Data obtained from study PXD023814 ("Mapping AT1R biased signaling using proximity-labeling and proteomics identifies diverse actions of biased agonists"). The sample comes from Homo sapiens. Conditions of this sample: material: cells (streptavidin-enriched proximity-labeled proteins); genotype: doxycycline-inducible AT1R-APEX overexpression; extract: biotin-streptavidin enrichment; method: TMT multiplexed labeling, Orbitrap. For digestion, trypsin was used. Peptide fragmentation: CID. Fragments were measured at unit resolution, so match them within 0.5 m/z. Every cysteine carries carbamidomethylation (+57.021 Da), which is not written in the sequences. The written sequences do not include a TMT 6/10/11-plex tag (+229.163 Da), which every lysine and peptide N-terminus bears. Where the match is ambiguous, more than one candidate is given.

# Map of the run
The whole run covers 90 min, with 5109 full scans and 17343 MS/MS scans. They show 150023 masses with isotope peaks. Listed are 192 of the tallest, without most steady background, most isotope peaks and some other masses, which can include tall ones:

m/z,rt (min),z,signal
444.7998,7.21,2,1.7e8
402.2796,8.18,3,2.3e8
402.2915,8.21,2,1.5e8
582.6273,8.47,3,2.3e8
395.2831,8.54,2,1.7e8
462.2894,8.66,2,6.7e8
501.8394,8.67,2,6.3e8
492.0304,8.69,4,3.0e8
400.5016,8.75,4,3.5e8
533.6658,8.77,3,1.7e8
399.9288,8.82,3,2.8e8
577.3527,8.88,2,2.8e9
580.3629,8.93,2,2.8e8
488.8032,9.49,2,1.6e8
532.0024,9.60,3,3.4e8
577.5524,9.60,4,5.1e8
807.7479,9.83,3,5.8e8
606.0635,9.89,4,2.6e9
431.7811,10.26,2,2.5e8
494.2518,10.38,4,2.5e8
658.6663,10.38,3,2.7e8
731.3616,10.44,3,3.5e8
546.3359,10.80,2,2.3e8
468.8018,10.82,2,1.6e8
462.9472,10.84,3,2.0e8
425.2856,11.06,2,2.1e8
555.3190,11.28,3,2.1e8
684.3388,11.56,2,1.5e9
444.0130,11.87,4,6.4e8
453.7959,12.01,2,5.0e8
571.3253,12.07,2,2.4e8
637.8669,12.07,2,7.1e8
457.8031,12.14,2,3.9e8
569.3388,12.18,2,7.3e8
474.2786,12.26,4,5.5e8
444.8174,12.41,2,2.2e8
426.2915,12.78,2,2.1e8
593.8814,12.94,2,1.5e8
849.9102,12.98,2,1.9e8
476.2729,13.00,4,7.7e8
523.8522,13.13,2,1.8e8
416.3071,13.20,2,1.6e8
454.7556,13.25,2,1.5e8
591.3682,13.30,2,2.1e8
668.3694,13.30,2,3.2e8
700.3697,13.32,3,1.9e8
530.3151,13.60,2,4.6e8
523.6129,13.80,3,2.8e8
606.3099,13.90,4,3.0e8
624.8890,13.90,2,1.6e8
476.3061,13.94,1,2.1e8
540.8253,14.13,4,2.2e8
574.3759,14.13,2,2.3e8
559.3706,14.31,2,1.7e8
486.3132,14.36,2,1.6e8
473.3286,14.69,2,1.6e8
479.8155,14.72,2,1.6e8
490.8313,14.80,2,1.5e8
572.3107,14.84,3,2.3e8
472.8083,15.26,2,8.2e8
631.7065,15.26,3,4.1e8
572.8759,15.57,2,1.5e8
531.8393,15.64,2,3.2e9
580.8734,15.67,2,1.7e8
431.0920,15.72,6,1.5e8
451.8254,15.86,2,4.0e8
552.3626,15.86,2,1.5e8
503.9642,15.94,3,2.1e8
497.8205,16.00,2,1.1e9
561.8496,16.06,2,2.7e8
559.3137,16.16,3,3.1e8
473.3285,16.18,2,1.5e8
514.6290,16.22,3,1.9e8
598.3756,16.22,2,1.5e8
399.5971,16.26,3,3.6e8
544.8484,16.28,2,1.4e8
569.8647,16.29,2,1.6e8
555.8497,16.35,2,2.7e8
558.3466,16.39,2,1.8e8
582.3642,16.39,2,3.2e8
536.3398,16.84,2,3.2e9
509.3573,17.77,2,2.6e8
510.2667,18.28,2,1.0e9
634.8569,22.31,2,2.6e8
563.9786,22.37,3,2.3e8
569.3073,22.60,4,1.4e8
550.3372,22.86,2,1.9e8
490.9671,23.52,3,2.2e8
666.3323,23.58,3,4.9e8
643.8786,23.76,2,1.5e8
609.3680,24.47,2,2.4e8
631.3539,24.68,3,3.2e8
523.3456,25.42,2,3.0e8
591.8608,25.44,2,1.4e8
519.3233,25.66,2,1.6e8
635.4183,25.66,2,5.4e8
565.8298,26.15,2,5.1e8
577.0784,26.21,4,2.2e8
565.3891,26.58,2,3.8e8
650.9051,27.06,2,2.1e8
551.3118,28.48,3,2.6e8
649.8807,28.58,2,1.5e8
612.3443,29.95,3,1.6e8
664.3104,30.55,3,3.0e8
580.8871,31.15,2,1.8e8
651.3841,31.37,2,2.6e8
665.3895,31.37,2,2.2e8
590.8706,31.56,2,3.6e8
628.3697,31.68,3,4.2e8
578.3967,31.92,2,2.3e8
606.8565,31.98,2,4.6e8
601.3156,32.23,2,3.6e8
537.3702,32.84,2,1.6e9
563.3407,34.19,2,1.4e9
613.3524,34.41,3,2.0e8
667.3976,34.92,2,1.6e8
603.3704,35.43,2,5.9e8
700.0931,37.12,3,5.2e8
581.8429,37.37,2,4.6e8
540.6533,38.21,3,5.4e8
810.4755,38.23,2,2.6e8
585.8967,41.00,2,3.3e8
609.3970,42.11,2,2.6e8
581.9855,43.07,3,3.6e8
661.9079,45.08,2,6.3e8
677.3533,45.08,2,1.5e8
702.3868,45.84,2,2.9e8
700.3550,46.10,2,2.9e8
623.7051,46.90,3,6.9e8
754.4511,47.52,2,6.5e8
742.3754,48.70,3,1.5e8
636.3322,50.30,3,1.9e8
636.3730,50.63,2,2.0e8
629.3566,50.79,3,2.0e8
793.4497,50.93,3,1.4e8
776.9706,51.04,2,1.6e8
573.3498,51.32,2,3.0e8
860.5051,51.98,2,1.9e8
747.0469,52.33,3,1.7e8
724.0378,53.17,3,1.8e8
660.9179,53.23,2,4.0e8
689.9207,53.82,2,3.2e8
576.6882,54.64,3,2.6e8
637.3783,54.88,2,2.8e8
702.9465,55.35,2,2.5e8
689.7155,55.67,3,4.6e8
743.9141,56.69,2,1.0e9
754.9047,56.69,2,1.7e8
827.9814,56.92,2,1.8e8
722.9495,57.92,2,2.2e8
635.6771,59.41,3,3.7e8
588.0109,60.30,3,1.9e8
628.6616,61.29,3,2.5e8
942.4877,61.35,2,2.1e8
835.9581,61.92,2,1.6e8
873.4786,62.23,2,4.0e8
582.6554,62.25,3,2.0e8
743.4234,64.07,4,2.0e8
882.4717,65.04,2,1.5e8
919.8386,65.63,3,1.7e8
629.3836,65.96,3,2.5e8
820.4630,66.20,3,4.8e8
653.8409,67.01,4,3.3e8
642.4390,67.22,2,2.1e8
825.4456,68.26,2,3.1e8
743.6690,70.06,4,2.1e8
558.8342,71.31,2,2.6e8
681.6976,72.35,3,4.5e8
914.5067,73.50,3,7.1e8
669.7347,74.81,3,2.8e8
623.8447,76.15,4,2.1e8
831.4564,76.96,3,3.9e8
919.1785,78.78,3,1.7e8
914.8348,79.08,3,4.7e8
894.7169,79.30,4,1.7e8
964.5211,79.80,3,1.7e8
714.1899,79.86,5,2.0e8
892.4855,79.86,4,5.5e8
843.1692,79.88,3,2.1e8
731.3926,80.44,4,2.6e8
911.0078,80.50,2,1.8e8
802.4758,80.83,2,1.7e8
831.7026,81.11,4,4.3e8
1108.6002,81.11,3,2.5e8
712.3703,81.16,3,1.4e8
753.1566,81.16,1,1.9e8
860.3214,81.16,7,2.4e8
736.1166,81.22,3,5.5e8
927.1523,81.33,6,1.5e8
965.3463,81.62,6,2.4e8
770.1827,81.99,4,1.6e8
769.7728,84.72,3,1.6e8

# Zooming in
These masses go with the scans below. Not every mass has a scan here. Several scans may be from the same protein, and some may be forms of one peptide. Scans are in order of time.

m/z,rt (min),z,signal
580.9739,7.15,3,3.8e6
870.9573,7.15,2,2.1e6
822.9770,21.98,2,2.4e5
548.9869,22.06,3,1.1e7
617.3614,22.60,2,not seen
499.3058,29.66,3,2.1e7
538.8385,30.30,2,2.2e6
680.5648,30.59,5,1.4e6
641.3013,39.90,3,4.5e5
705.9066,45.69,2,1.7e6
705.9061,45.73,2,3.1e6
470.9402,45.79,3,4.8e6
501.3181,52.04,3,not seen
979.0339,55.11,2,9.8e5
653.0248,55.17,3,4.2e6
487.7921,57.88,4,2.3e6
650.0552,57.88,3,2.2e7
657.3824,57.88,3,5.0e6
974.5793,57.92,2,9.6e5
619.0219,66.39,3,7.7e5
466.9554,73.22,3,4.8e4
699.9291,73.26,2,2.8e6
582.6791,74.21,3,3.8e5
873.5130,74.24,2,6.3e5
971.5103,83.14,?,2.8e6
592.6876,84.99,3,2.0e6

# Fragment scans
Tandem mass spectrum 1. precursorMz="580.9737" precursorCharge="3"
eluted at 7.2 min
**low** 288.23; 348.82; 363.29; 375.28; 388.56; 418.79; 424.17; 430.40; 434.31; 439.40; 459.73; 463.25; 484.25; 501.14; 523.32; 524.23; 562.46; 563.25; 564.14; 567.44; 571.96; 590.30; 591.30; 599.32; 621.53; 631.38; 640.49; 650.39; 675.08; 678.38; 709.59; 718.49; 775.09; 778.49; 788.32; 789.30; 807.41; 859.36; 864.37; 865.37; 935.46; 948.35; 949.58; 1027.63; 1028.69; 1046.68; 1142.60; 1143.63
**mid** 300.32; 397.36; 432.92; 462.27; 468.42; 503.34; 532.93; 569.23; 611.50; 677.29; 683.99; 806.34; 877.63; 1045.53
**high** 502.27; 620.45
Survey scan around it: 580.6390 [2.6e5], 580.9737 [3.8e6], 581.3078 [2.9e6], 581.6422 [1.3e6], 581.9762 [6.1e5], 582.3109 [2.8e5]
Shortlist: {"GSQPPPAAESQSSLR": "very high"}
Peaks accounted for:
* 288.23 = y2
* 375.28 = y3
* 462.27 = y4
* 590.30 = y5
* 677.29 = y6
* 806.34 = y7
* 439.40 = y8++
* 948.35 = y9
* 1045.53 = y10
* 1142.60 = y11
* 571.96 = y11++
* 620.45 = y12++
* 502.27 = b3
* 599.32 = b4
* 300.32 = b4++
* 348.82 = b5++
* 397.36 = b6++
* 864.37 = b7
* 432.92 = b7++
* 935.46 = b8
* 468.42 = b8++
* 532.93 = b9++
* 640.49 = b11++
* 683.99 = b12++
* 611.50 = y12-H2O++
* 567.44 = b10-H2O++
* 631.38 = b11-H2O++
* 718.49 = b13-H2O++
* 463.25 = y4 iso1
* 503.34 = b3 iso1
* 591.30 = y5 iso1
* 807.41 = y7 iso1
* 865.37 = b7 iso1
* 1046.68 = y10 iso1
* 1143.63 = y11 iso1

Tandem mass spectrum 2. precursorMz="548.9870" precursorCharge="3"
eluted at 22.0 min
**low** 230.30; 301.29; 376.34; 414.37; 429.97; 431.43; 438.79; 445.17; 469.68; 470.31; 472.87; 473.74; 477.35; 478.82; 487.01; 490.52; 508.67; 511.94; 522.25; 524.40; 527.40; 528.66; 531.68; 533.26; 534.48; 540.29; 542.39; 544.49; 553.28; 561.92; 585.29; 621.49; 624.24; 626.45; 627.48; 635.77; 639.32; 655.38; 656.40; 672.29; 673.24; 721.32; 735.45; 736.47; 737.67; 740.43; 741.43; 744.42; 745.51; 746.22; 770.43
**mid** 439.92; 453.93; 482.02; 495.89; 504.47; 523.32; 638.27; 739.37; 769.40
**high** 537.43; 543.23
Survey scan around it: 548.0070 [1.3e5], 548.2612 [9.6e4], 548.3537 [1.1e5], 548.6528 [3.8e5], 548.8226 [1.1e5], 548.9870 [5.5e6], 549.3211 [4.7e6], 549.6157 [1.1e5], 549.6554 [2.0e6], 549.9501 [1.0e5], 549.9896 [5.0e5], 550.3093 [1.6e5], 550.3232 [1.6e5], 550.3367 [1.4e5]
Shortlist: {"AILQNHTDFK": "very high"}
Peaks accounted for:
* 523.32 = y2
* 638.27 = y3
* 739.37 = y4
* 438.79 = y5++
* 495.89 = y6++
* 414.37 = b2
* 527.40 = b3
* 655.38 = b4
* 769.40 = b5
* 453.93 = b6++
* 504.47 = b7++
* 561.92 = b8++
* 543.23 = prec-H2O+++
* 524.40 = y2 iso1
* 639.32 = y3 iso1
* 656.40 = b4 iso1
* 740.43 = y4 iso1
* 770.43 = b5 iso1

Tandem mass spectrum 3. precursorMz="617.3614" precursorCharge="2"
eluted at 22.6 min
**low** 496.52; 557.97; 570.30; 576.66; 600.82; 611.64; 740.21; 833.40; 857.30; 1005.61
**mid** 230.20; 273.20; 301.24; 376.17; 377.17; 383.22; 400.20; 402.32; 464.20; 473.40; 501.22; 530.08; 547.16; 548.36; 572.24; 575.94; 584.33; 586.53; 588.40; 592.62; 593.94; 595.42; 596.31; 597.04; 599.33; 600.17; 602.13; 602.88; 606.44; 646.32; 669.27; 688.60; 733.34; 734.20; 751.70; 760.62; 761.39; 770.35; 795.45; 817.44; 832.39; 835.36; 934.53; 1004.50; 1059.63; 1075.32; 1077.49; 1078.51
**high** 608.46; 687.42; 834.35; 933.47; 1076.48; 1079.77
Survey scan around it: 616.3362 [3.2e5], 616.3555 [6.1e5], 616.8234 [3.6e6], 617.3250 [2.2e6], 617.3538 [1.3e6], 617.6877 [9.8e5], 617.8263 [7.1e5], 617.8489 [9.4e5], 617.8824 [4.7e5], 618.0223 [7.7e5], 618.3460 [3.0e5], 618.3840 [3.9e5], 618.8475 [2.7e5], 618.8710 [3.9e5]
Shortlist: {"ATVSVFPGAR": "very high"}
Peaks accounted for:
* 400.20 = y4
* 547.16 = y5
* 646.32 = y6
* 733.34 = y7
* 832.39 = y8
* 933.47 = y9
* 301.24 = b1
* 402.32 = b2
* 501.22 = b3
* 588.40 = b4
* 687.42 = b5
* 834.35 = b6
* 1059.63 = b9
* 570.30 = b4-H2O
* 273.20 = a1
* 473.40 = a3
* 608.46 = prec-H2O++
* 688.60 = b5 iso1
* 734.20 = y7 iso1
* 833.40 = y8 iso1
* 835.36 = b6 iso1
* 934.53 = y9 iso1

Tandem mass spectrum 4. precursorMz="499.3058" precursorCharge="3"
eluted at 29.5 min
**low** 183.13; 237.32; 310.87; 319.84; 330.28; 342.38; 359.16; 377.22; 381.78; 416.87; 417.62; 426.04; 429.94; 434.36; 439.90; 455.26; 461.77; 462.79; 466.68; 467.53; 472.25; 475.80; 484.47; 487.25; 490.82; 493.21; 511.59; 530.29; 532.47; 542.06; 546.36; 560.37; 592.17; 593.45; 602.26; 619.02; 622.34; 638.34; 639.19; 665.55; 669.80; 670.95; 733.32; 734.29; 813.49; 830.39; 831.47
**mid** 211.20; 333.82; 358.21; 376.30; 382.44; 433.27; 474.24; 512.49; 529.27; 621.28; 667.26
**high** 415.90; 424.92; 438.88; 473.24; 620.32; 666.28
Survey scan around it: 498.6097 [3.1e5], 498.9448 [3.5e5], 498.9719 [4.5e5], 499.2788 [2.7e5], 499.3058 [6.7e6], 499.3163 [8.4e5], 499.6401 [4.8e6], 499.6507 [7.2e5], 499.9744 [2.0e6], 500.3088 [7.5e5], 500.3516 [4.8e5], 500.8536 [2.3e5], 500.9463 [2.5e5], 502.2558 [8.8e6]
Shortlist: {"GLEHPLFPK": "very high"}
Peaks accounted for:
* 376.30 = y1
* 473.24 = y2
* 620.32 = y3
* 733.32 = y4
* 830.39 = y5
* 415.90 = y5++
* 529.27 = b3
* 666.28 = b4
* 333.82 = b4++
* 382.44 = b5++
* 438.88 = b6++
* 512.49 = b7++
* 358.21 = y1-H2O
* 377.22 = y1 iso1
* 474.24 = y2 iso1
* 530.29 = b3 iso1
* 621.28 = y3 iso1
* 667.26 = b4 iso1
* 734.29 = y4 iso1
* 831.47 = y5 iso1

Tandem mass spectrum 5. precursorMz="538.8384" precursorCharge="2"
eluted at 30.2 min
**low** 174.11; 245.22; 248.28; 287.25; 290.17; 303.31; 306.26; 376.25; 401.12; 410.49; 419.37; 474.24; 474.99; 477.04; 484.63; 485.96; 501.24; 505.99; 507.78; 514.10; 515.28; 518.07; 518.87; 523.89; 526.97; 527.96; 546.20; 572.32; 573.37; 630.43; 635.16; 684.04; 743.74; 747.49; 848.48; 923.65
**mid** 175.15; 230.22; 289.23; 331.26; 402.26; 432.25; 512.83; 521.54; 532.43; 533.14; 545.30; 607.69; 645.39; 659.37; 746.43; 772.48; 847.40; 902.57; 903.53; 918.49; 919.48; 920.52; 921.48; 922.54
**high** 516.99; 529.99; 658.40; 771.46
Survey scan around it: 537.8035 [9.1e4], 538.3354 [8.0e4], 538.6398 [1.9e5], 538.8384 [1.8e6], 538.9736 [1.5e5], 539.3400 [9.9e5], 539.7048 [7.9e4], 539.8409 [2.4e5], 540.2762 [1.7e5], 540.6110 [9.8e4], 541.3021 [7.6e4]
Shortlist: {"TTLIIMR": "very high"}
Peaks accounted for:
* 175.15 = y1
* 306.26 = y2
* 532.43 = y4
* 645.39 = y5
* 746.43 = y6
* 331.26 = b1
* 432.25 = b2
* 545.30 = b3
* 658.40 = b4
* 771.46 = b5
* 902.57 = b6
* 401.12 = y3-H2O
* 402.26 = y3-NH3
* 515.28 = y4-NH3
* 303.31 = a1
* 630.43 = a4
* 529.99 = prec-H2O++
* 546.20 = b3 iso1
* 659.37 = b4 iso1
* 747.49 = y6 iso1
* 772.48 = b5 iso1
* 903.53 = b6 iso1

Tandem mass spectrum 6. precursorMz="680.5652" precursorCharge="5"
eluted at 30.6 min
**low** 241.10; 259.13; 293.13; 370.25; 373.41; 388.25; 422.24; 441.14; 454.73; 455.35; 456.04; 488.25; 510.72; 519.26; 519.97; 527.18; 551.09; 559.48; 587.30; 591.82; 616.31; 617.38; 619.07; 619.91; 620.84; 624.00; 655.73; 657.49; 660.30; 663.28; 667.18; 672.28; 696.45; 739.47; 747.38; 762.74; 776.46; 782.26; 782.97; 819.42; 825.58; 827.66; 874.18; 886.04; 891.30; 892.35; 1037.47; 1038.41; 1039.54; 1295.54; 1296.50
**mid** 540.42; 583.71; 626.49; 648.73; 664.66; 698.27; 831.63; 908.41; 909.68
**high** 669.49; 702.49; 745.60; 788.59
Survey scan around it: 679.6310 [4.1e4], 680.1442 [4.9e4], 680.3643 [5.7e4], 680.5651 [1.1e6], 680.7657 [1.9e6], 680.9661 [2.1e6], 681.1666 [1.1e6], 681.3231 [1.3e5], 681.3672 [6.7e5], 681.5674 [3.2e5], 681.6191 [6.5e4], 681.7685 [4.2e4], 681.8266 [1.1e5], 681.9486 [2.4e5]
Shortlist: {"EEQEYEEEVEEEPRPAAKPPVVK": "very high"}
Peaks accounted for:
* 540.42 = y11+++
* 626.49 = y13+++
* 669.49 = y14+++
* 702.49 = y15+++
* 788.59 = y17+++
* 831.63 = y18+++
* 488.25 = b2
* 616.31 = b3
* 908.41 = b5
* 1037.47 = b6
* 1295.54 = b8
* 648.73 = b8++
* 698.27 = b9++
* 745.60 = b4 or y16+++
* 617.38 = b3 iso1

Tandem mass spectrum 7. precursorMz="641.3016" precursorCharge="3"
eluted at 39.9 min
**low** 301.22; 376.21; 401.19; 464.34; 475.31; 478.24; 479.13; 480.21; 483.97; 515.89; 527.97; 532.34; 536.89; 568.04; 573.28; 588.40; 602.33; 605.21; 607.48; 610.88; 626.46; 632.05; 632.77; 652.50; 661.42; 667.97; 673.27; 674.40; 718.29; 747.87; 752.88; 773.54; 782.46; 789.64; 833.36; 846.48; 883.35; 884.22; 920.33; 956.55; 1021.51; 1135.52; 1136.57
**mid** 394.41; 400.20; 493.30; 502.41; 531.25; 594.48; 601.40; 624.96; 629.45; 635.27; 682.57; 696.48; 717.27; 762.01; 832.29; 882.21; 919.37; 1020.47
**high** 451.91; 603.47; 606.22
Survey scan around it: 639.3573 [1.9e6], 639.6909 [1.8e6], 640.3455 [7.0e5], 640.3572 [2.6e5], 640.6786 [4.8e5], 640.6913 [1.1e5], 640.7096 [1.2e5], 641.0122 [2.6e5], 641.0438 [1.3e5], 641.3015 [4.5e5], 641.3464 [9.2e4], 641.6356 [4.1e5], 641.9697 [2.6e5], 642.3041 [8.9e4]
Shortlist: {"AYHWDTSDWMPGAR": "very high"}
Peaks accounted for:
* 400.20 = y4
* 531.25 = y5
* 717.27 = y6
* 832.29 = y7
* 919.37 = y8
* 1020.47 = y9
* 1135.52 = y10
* 661.42 = y11++
* 301.22 = b1
* 464.34 = b2
* 601.40 = b3
* 394.41 = b4++
* 451.91 = b5++
* 603.47 = b8++
* 696.48 = b9++
* 762.01 = b10++
* 594.48 = b8-H2O++
* 573.28 = a3
* 502.41 = b6++ or y9-NH3++
* 635.27 = prec-H2O+++
* 401.19 = y4 iso1
* 532.34 = y5 iso1
* 602.33 = b3 iso1
* 718.29 = y6 iso1
* 833.36 = y7 iso1
* 920.33 = y8 iso1
* 1021.51 = y9 iso1
* 1136.57 = y10 iso1

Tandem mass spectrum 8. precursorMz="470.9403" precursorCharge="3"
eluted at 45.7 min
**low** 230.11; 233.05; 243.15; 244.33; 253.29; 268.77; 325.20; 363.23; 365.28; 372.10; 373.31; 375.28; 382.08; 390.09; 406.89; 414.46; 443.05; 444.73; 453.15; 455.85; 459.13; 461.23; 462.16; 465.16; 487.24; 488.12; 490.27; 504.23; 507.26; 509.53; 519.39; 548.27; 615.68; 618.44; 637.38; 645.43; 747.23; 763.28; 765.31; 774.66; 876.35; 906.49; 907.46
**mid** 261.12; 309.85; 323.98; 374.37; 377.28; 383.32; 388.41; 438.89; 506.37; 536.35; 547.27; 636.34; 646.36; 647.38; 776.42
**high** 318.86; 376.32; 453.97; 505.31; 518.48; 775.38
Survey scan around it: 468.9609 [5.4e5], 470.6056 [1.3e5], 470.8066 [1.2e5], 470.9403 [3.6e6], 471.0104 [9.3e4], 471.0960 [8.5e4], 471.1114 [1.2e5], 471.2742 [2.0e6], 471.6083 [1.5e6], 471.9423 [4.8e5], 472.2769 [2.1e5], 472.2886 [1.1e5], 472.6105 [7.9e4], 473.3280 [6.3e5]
Shortlist: {"FLGVEMEK": "very high"}
Peaks accounted for:
* 376.32 = y1
* 505.31 = y2
* 253.29 = y2++
* 636.34 = y3
* 318.86 = y3++
* 383.32 = y4++
* 490.27 = b2
* 547.27 = b3
* 646.36 = b4
* 323.98 = b4++
* 775.38 = b5
* 388.41 = b5++
* 906.49 = b6
* 453.97 = b6++
* 518.48 = b7++
* 487.24 = y2-H2O
* 374.37 = y4-H2O++
* 488.12 = y2-H2O iso1
* 506.37 = y2 iso1
* 548.27 = b3 iso1
* 637.38 = y3 iso1
* 647.38 = b4 iso1
* 776.42 = b5 iso1
* 907.46 = b6 iso1

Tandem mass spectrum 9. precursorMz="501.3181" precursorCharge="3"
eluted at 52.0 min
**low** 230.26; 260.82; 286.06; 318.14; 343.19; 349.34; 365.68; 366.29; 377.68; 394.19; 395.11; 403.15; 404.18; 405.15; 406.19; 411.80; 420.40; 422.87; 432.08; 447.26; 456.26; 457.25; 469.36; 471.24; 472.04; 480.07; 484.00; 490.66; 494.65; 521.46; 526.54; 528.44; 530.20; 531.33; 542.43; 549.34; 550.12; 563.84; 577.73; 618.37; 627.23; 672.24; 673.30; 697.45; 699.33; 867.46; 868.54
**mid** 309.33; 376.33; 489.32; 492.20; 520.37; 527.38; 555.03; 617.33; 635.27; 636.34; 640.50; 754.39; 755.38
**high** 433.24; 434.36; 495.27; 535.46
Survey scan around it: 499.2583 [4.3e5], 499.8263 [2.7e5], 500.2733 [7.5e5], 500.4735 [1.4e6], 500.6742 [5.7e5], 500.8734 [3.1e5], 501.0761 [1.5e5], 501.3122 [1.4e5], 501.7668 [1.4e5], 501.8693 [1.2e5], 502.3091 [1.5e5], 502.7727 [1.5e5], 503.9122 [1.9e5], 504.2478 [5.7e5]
Shortlist: {"IIALGGLDSGK": "very high"}
Peaks accounted for:
* 376.33 = y1
* 433.24 = y2
* 520.37 = y3
* 635.27 = y4
* 318.14 = y4++
* 403.15 = y6++
* 343.19 = b1
* 456.26 = b2
* 527.38 = b3
* 640.50 = b4
* 697.45 = b5
* 754.39 = b6
* 377.68 = b6++
* 867.46 = b7
* 434.36 = b7++
* 492.20 = b8++
* 535.46 = b9++
* 563.84 = b10++
* 617.33 = y4-H2O
* 422.87 = y7-H2O++
* 555.03 = b10-H2O++
* 495.27 = prec-H2O+++
* 521.46 = y3 iso1
* 528.44 = b3 iso1
* 636.34 = y4 iso1
* 755.38 = b6 iso1
* 868.54 = b7 iso1

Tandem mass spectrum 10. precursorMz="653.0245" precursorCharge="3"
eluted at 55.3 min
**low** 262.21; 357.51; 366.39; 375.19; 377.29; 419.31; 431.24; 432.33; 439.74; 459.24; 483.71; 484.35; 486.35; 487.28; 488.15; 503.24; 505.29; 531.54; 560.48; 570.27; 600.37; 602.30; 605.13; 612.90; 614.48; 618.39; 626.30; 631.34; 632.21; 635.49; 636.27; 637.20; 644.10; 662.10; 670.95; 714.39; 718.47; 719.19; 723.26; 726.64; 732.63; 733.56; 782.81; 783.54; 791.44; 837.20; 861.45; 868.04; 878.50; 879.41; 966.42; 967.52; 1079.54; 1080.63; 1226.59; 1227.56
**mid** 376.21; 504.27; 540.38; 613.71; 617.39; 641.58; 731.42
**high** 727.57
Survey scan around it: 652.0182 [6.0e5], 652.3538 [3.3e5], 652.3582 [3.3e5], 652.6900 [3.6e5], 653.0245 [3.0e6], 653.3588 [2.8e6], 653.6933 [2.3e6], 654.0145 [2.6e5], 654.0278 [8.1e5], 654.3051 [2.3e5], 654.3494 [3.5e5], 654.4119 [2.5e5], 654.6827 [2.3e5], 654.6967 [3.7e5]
Shortlist: {"AMYQNELFNLQK": "very high"}
Peaks accounted for:
* 376.21 = y1
* 504.27 = y2
* 617.39 = y3
* 731.42 = y4
* 366.39 = y4++
* 878.50 = y5
* 439.74 = y5++
* 723.26 = b4
* 966.42 = b6
* 483.71 = b6++
* 1079.54 = b7
* 540.38 = b7++
* 1226.59 = b8
* 613.71 = b8++
* 670.95 = b9++
* 727.57 = b10++
* 791.44 = b11++
* 486.35 = y2-H2O
* 714.39 = y4-NH3
* 861.45 = y5-NH3
* 377.29 = y1 iso1
* 505.29 = y2 iso1
* 618.39 = y3 iso1
* 879.41 = y5 iso1
* 967.52 = b6 iso1
* 1080.63 = b7 iso1
* 1227.56 = b8 iso1

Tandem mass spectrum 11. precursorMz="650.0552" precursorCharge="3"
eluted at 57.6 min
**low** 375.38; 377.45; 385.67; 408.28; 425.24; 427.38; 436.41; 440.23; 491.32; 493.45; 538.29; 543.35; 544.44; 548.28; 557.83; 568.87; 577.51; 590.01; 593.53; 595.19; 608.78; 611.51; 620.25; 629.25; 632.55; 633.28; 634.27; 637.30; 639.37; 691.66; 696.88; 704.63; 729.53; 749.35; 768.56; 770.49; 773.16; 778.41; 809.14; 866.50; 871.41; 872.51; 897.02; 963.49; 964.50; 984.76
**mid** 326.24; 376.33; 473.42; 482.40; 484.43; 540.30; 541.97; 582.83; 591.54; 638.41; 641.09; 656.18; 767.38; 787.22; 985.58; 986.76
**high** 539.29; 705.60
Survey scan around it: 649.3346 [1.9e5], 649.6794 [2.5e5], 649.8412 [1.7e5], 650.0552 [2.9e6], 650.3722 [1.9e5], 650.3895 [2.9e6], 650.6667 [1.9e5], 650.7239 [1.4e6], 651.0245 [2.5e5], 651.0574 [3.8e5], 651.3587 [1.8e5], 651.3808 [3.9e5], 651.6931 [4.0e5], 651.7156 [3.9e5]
Shortlist: {"SLIINTNPVEVYK": "very high"}
Peaks accounted for:
* 376.33 = y1
* 539.29 = y2
* 638.41 = y3
* 767.38 = y4
* 866.50 = y5
* 963.49 = y6
* 482.40 = y6++
* 590.01 = y8++
* 543.35 = b3
* 770.49 = b5
* 436.41 = b6++
* 985.58 = b7
* 493.45 = b7++
* 541.97 = b8++
* 591.54 = b9++
* 656.18 = b10++
* 705.60 = b11++
* 787.22 = b12++
* 473.42 = y6-H2O++
* 484.43 = b7-H2O++
* 582.83 = b9-H2O++ or b9-NH3++
* 377.45 = y1 iso1
* 540.30 = y2 iso1
* 544.44 = b3 iso1
* 639.37 = y3 iso1
* 768.56 = y4 iso1
* 964.50 = y6 iso1
* 986.76 = b7 iso1

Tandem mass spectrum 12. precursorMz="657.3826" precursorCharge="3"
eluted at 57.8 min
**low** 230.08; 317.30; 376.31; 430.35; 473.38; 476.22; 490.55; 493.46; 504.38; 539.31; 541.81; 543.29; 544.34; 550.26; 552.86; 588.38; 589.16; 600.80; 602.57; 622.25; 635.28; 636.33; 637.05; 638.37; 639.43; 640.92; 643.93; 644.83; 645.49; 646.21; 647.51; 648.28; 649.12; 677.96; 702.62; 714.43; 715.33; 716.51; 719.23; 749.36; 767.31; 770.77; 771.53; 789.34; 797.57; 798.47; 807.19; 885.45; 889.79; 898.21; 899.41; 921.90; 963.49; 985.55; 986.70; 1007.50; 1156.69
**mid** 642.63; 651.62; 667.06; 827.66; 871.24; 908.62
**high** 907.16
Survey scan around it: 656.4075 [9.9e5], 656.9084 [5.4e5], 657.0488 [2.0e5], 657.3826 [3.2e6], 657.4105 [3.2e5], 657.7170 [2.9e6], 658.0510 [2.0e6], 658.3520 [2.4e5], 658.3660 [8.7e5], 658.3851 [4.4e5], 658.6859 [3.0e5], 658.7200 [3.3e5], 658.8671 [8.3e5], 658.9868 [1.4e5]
Relative to scan 11, this peptide measures about 21.98 Da heavier. Recurring here: that scan's b3, y1, y2 and y3. Shifted by that mass, divided by the ion's charge: that scan's b10++ to 667.06, b11++ to 716.51, y8++ to 600.80.
Shortlist: {"SLIINTNPVEVYK, carrying a sodium ion in place of a proton (+21.982 Da) at an undetermined site": "high"}
Peaks accounted for:
* 376.31 = y1
* 539.31 = y2
* 638.37 = y3
* 600.80 = y8++
* 714.43 = y10++
* 827.66 = y12++
* 317.30 = b1
* 430.35 = b2
* 543.29 = b3
* 667.06 = b10++
* 716.51 = b11++
* 651.62 = prec-H2O+++
* 544.34 = b3 iso1
* 639.43 = y3 iso1

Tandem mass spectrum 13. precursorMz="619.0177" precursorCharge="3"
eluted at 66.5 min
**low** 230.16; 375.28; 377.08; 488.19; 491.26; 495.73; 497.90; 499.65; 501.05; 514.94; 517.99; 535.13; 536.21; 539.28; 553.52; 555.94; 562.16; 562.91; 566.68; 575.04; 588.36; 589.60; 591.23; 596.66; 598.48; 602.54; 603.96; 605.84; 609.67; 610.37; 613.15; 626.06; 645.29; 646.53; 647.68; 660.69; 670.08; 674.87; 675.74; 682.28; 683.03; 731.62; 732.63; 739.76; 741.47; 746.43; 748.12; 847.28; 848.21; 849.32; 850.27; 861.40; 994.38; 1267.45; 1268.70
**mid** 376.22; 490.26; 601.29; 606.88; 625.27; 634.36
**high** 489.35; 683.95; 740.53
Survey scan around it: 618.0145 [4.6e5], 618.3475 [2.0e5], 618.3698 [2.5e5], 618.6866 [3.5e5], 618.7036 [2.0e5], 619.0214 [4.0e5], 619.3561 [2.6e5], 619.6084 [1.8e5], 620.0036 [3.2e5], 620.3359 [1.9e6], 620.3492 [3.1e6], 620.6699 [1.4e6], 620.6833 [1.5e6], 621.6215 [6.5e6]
Shortlist: {"QFNIDFDTGVLK": "very high"}
Peaks accounted for:
* 376.22 = y1
* 489.35 = y2
* 588.36 = y3
* 645.29 = y4
* 746.43 = y5
* 861.40 = y6
* 847.28 = b5
* 994.38 = b6
* 605.84 = b8++
* 1267.45 = b9
* 634.36 = b9++
* 683.95 = b10++
* 740.53 = b11++
* 495.73 = y7-H2O++
* 488.19 = b2-NH3
* 601.29 = b3-H2O
* 625.27 = b9-H2O++
* 674.87 = b10-H2O++
* 591.23 = a3
* 377.08 = y1 iso1
* 490.26 = y2 iso1

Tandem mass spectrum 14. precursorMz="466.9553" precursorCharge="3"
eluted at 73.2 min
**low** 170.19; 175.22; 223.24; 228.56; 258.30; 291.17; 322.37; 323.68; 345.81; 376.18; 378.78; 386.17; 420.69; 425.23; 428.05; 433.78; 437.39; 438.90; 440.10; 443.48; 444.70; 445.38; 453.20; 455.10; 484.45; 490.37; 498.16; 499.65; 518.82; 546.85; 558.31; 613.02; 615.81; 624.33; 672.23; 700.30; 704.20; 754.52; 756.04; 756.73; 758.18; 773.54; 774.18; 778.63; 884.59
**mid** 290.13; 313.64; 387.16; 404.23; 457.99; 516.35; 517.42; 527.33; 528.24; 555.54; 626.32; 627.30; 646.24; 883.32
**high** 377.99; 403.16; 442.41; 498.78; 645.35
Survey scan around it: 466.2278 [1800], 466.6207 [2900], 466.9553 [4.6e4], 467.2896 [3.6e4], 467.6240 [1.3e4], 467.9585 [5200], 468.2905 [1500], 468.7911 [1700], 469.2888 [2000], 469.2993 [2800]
Shortlist: {"LLAVQELLDR": "very high"}
Peaks accounted for:
* 175.22 = y1
* 290.13 = y2
* 403.16 = y3
* 516.35 = y4
* 645.35 = y5
* 773.54 = y6
* 387.16 = y6++
* 527.33 = b3
* 626.32 = b4
* 754.52 = b5
* 377.99 = b5++
* 883.32 = b6
* 442.41 = b6++
* 498.78 = b7++
* 555.54 = b8++
* 404.23 = y3 iso1
* 528.24 = b3 iso1
* 646.24 = y5 iso1

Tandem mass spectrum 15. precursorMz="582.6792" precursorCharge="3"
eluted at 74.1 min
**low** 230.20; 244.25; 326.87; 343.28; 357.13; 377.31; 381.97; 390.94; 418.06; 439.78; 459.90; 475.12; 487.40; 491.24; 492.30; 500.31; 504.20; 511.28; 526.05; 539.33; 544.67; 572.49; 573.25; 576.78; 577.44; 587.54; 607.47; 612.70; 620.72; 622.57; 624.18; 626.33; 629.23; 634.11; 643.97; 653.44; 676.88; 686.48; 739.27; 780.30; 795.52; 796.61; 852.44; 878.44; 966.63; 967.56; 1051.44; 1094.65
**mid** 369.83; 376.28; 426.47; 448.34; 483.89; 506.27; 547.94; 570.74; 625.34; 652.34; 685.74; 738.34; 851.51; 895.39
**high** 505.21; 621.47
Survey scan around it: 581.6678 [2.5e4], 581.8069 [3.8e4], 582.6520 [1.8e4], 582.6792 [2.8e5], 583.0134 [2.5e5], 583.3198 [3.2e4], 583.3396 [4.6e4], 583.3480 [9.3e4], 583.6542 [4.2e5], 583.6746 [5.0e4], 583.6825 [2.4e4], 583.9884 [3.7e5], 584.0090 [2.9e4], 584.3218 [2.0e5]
Shortlist: {"LPANLLDQFEK": "high"}
Peaks accounted for:
* 376.28 = y1
* 505.21 = y2
* 652.34 = y3
* 895.39 = y5
* 448.34 = y5++
* 343.28 = b1
* 511.28 = b3
* 625.34 = b4
* 738.34 = b5
* 369.83 = b5++
* 851.51 = b6
* 426.47 = b6++
* 966.63 = b7
* 483.89 = b7++
* 1094.65 = b8
* 547.94 = b8++
* 621.47 = b9++
* 685.74 = b10++
* 878.44 = y5-NH3
* 377.31 = y1 iso1
* 506.27 = y2 iso1
* 626.33 = b4 iso1
* 653.44 = y3 iso1
* 739.27 = b5 iso1
* 852.44 = b6 iso1
* 967.56 = b7 iso1

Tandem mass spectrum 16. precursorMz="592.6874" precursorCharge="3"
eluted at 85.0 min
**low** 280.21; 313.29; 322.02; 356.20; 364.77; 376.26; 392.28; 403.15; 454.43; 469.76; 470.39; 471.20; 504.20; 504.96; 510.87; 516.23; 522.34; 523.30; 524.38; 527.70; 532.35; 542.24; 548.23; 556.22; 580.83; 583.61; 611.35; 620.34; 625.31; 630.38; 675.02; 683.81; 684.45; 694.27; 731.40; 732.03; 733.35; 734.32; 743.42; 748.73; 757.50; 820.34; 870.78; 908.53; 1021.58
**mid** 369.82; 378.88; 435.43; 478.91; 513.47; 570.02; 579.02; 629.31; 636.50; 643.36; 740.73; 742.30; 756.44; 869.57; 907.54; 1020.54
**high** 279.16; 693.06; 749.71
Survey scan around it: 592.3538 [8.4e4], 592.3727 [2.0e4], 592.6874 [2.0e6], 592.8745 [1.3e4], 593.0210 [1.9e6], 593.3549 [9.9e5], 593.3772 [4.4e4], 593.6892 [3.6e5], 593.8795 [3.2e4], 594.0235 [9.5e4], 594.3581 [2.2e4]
Shortlist: {"VLNSIISSLDLLPY": "high"}
Peaks accounted for:
* 279.16 = y2
* 392.28 = y3
* 620.34 = y5
* 733.35 = y6
* 820.34 = y7
* 907.54 = y8
* 1020.54 = y9
* 643.36 = b4
* 756.44 = b5
* 378.88 = b5++
* 869.57 = b6
* 435.43 = b6++
* 478.91 = b7++
* 522.34 = b8++
* 579.02 = b9++
* 636.50 = b10++
* 693.06 = b11++
* 749.71 = b12++
* 513.47 = b8-H2O++
* 570.02 = b9-H2O++
* 740.73 = b12-H2O++
* 734.32 = y6 iso1
* 757.50 = b5 iso1
* 908.53 = y8 iso1
* 1021.58 = y9 iso1

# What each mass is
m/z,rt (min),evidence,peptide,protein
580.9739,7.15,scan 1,GSQPPPAAESQSSLR,EPB41L2
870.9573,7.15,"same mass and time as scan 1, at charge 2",GSQPPPAAESQSSLR,EPB41L2
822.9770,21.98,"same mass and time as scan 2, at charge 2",AILQNHTDFK,CARM1
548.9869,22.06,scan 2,AILQNHTDFK,CARM1
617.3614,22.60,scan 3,ATVSVFPGAR,CARM1
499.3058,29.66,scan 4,GLEHPLFPK,SRGAP2
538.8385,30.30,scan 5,TTLIIMR,SRGAP2
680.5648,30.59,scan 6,EEQEYEEEVEEEPRPAAKPPVVK,a variant or close relative of EPB41L2
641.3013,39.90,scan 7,AYHWDTSDWMPGAR,FAT3
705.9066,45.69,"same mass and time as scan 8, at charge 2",FLGVEMEK,IQGAP2
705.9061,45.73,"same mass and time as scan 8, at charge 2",FLGVEMEK,IQGAP2
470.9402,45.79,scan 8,FLGVEMEK,IQGAP2
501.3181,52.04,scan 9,IIALGGLDSGK,FAT3
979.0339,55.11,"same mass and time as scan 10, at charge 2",AMYQNELFNLQK,IQGAP2
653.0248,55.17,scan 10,AMYQNELFNLQK,IQGAP2
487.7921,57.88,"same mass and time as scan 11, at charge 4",SLIINTNPVEVYK,IQGAP2
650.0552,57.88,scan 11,SLIINTNPVEVYK,IQGAP2
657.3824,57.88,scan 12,"SLIINTNPVEVYK plus a sodium ion in place of a proton (+21.982 Da), site not determined",IQGAP2
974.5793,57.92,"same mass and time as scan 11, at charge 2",SLIINTNPVEVYK,IQGAP2
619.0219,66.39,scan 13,QFNIDFDTGVLK,FAT3
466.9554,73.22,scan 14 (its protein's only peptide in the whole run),LLAVQELLDR,EEPD1 (rests on one peptide)
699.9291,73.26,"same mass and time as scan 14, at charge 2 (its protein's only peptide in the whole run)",LLAVQELLDR,EEPD1 (rests on one peptide)
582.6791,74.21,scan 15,LPANLLDQFEK,DLGAP4 (or a close relative)
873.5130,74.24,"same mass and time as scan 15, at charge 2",LPANLLDQFEK,DLGAP4 (or a close relative)
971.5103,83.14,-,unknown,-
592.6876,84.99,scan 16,VLNSIISSLDLLPY,IQGAP2

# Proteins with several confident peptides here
- Scans 1 and 6: 2 peptides of Band 4.1-like protein 2 (EPB41L2, O43491) or of its close relatives.
- Scans 2 and 3: 2 peptides of Histone-arginine methyltransferase CARM1 (CARM1, Q86X55). These scans cover residues 27-36 and 175-184 of its 608 residues.
- Scans 4 and 5: 2 peptides of SLIT-ROBO Rho GTPase-activating protein 2 (SRGAP2, O75044). These scans cover residues 571-579 and 611-617 of its 1071 residues.
- Scans 7, 9 and 13: 3 peptides of Protocadherin Fat 3 (FAT3, Q8TDW7). These scans cover residues 2230-2241, 3605-3615 and 4351-4364 of its 4557 residues.
- Scans 8, 10, 11, 12 and 16: 4 peptides of Ras GTPase-activating-like protein IQGAP2 (IQGAP2, Q13576). These scans cover residues 342-353, 997-1009, 1058-1071 and 1525-1532 of its 1575 residues.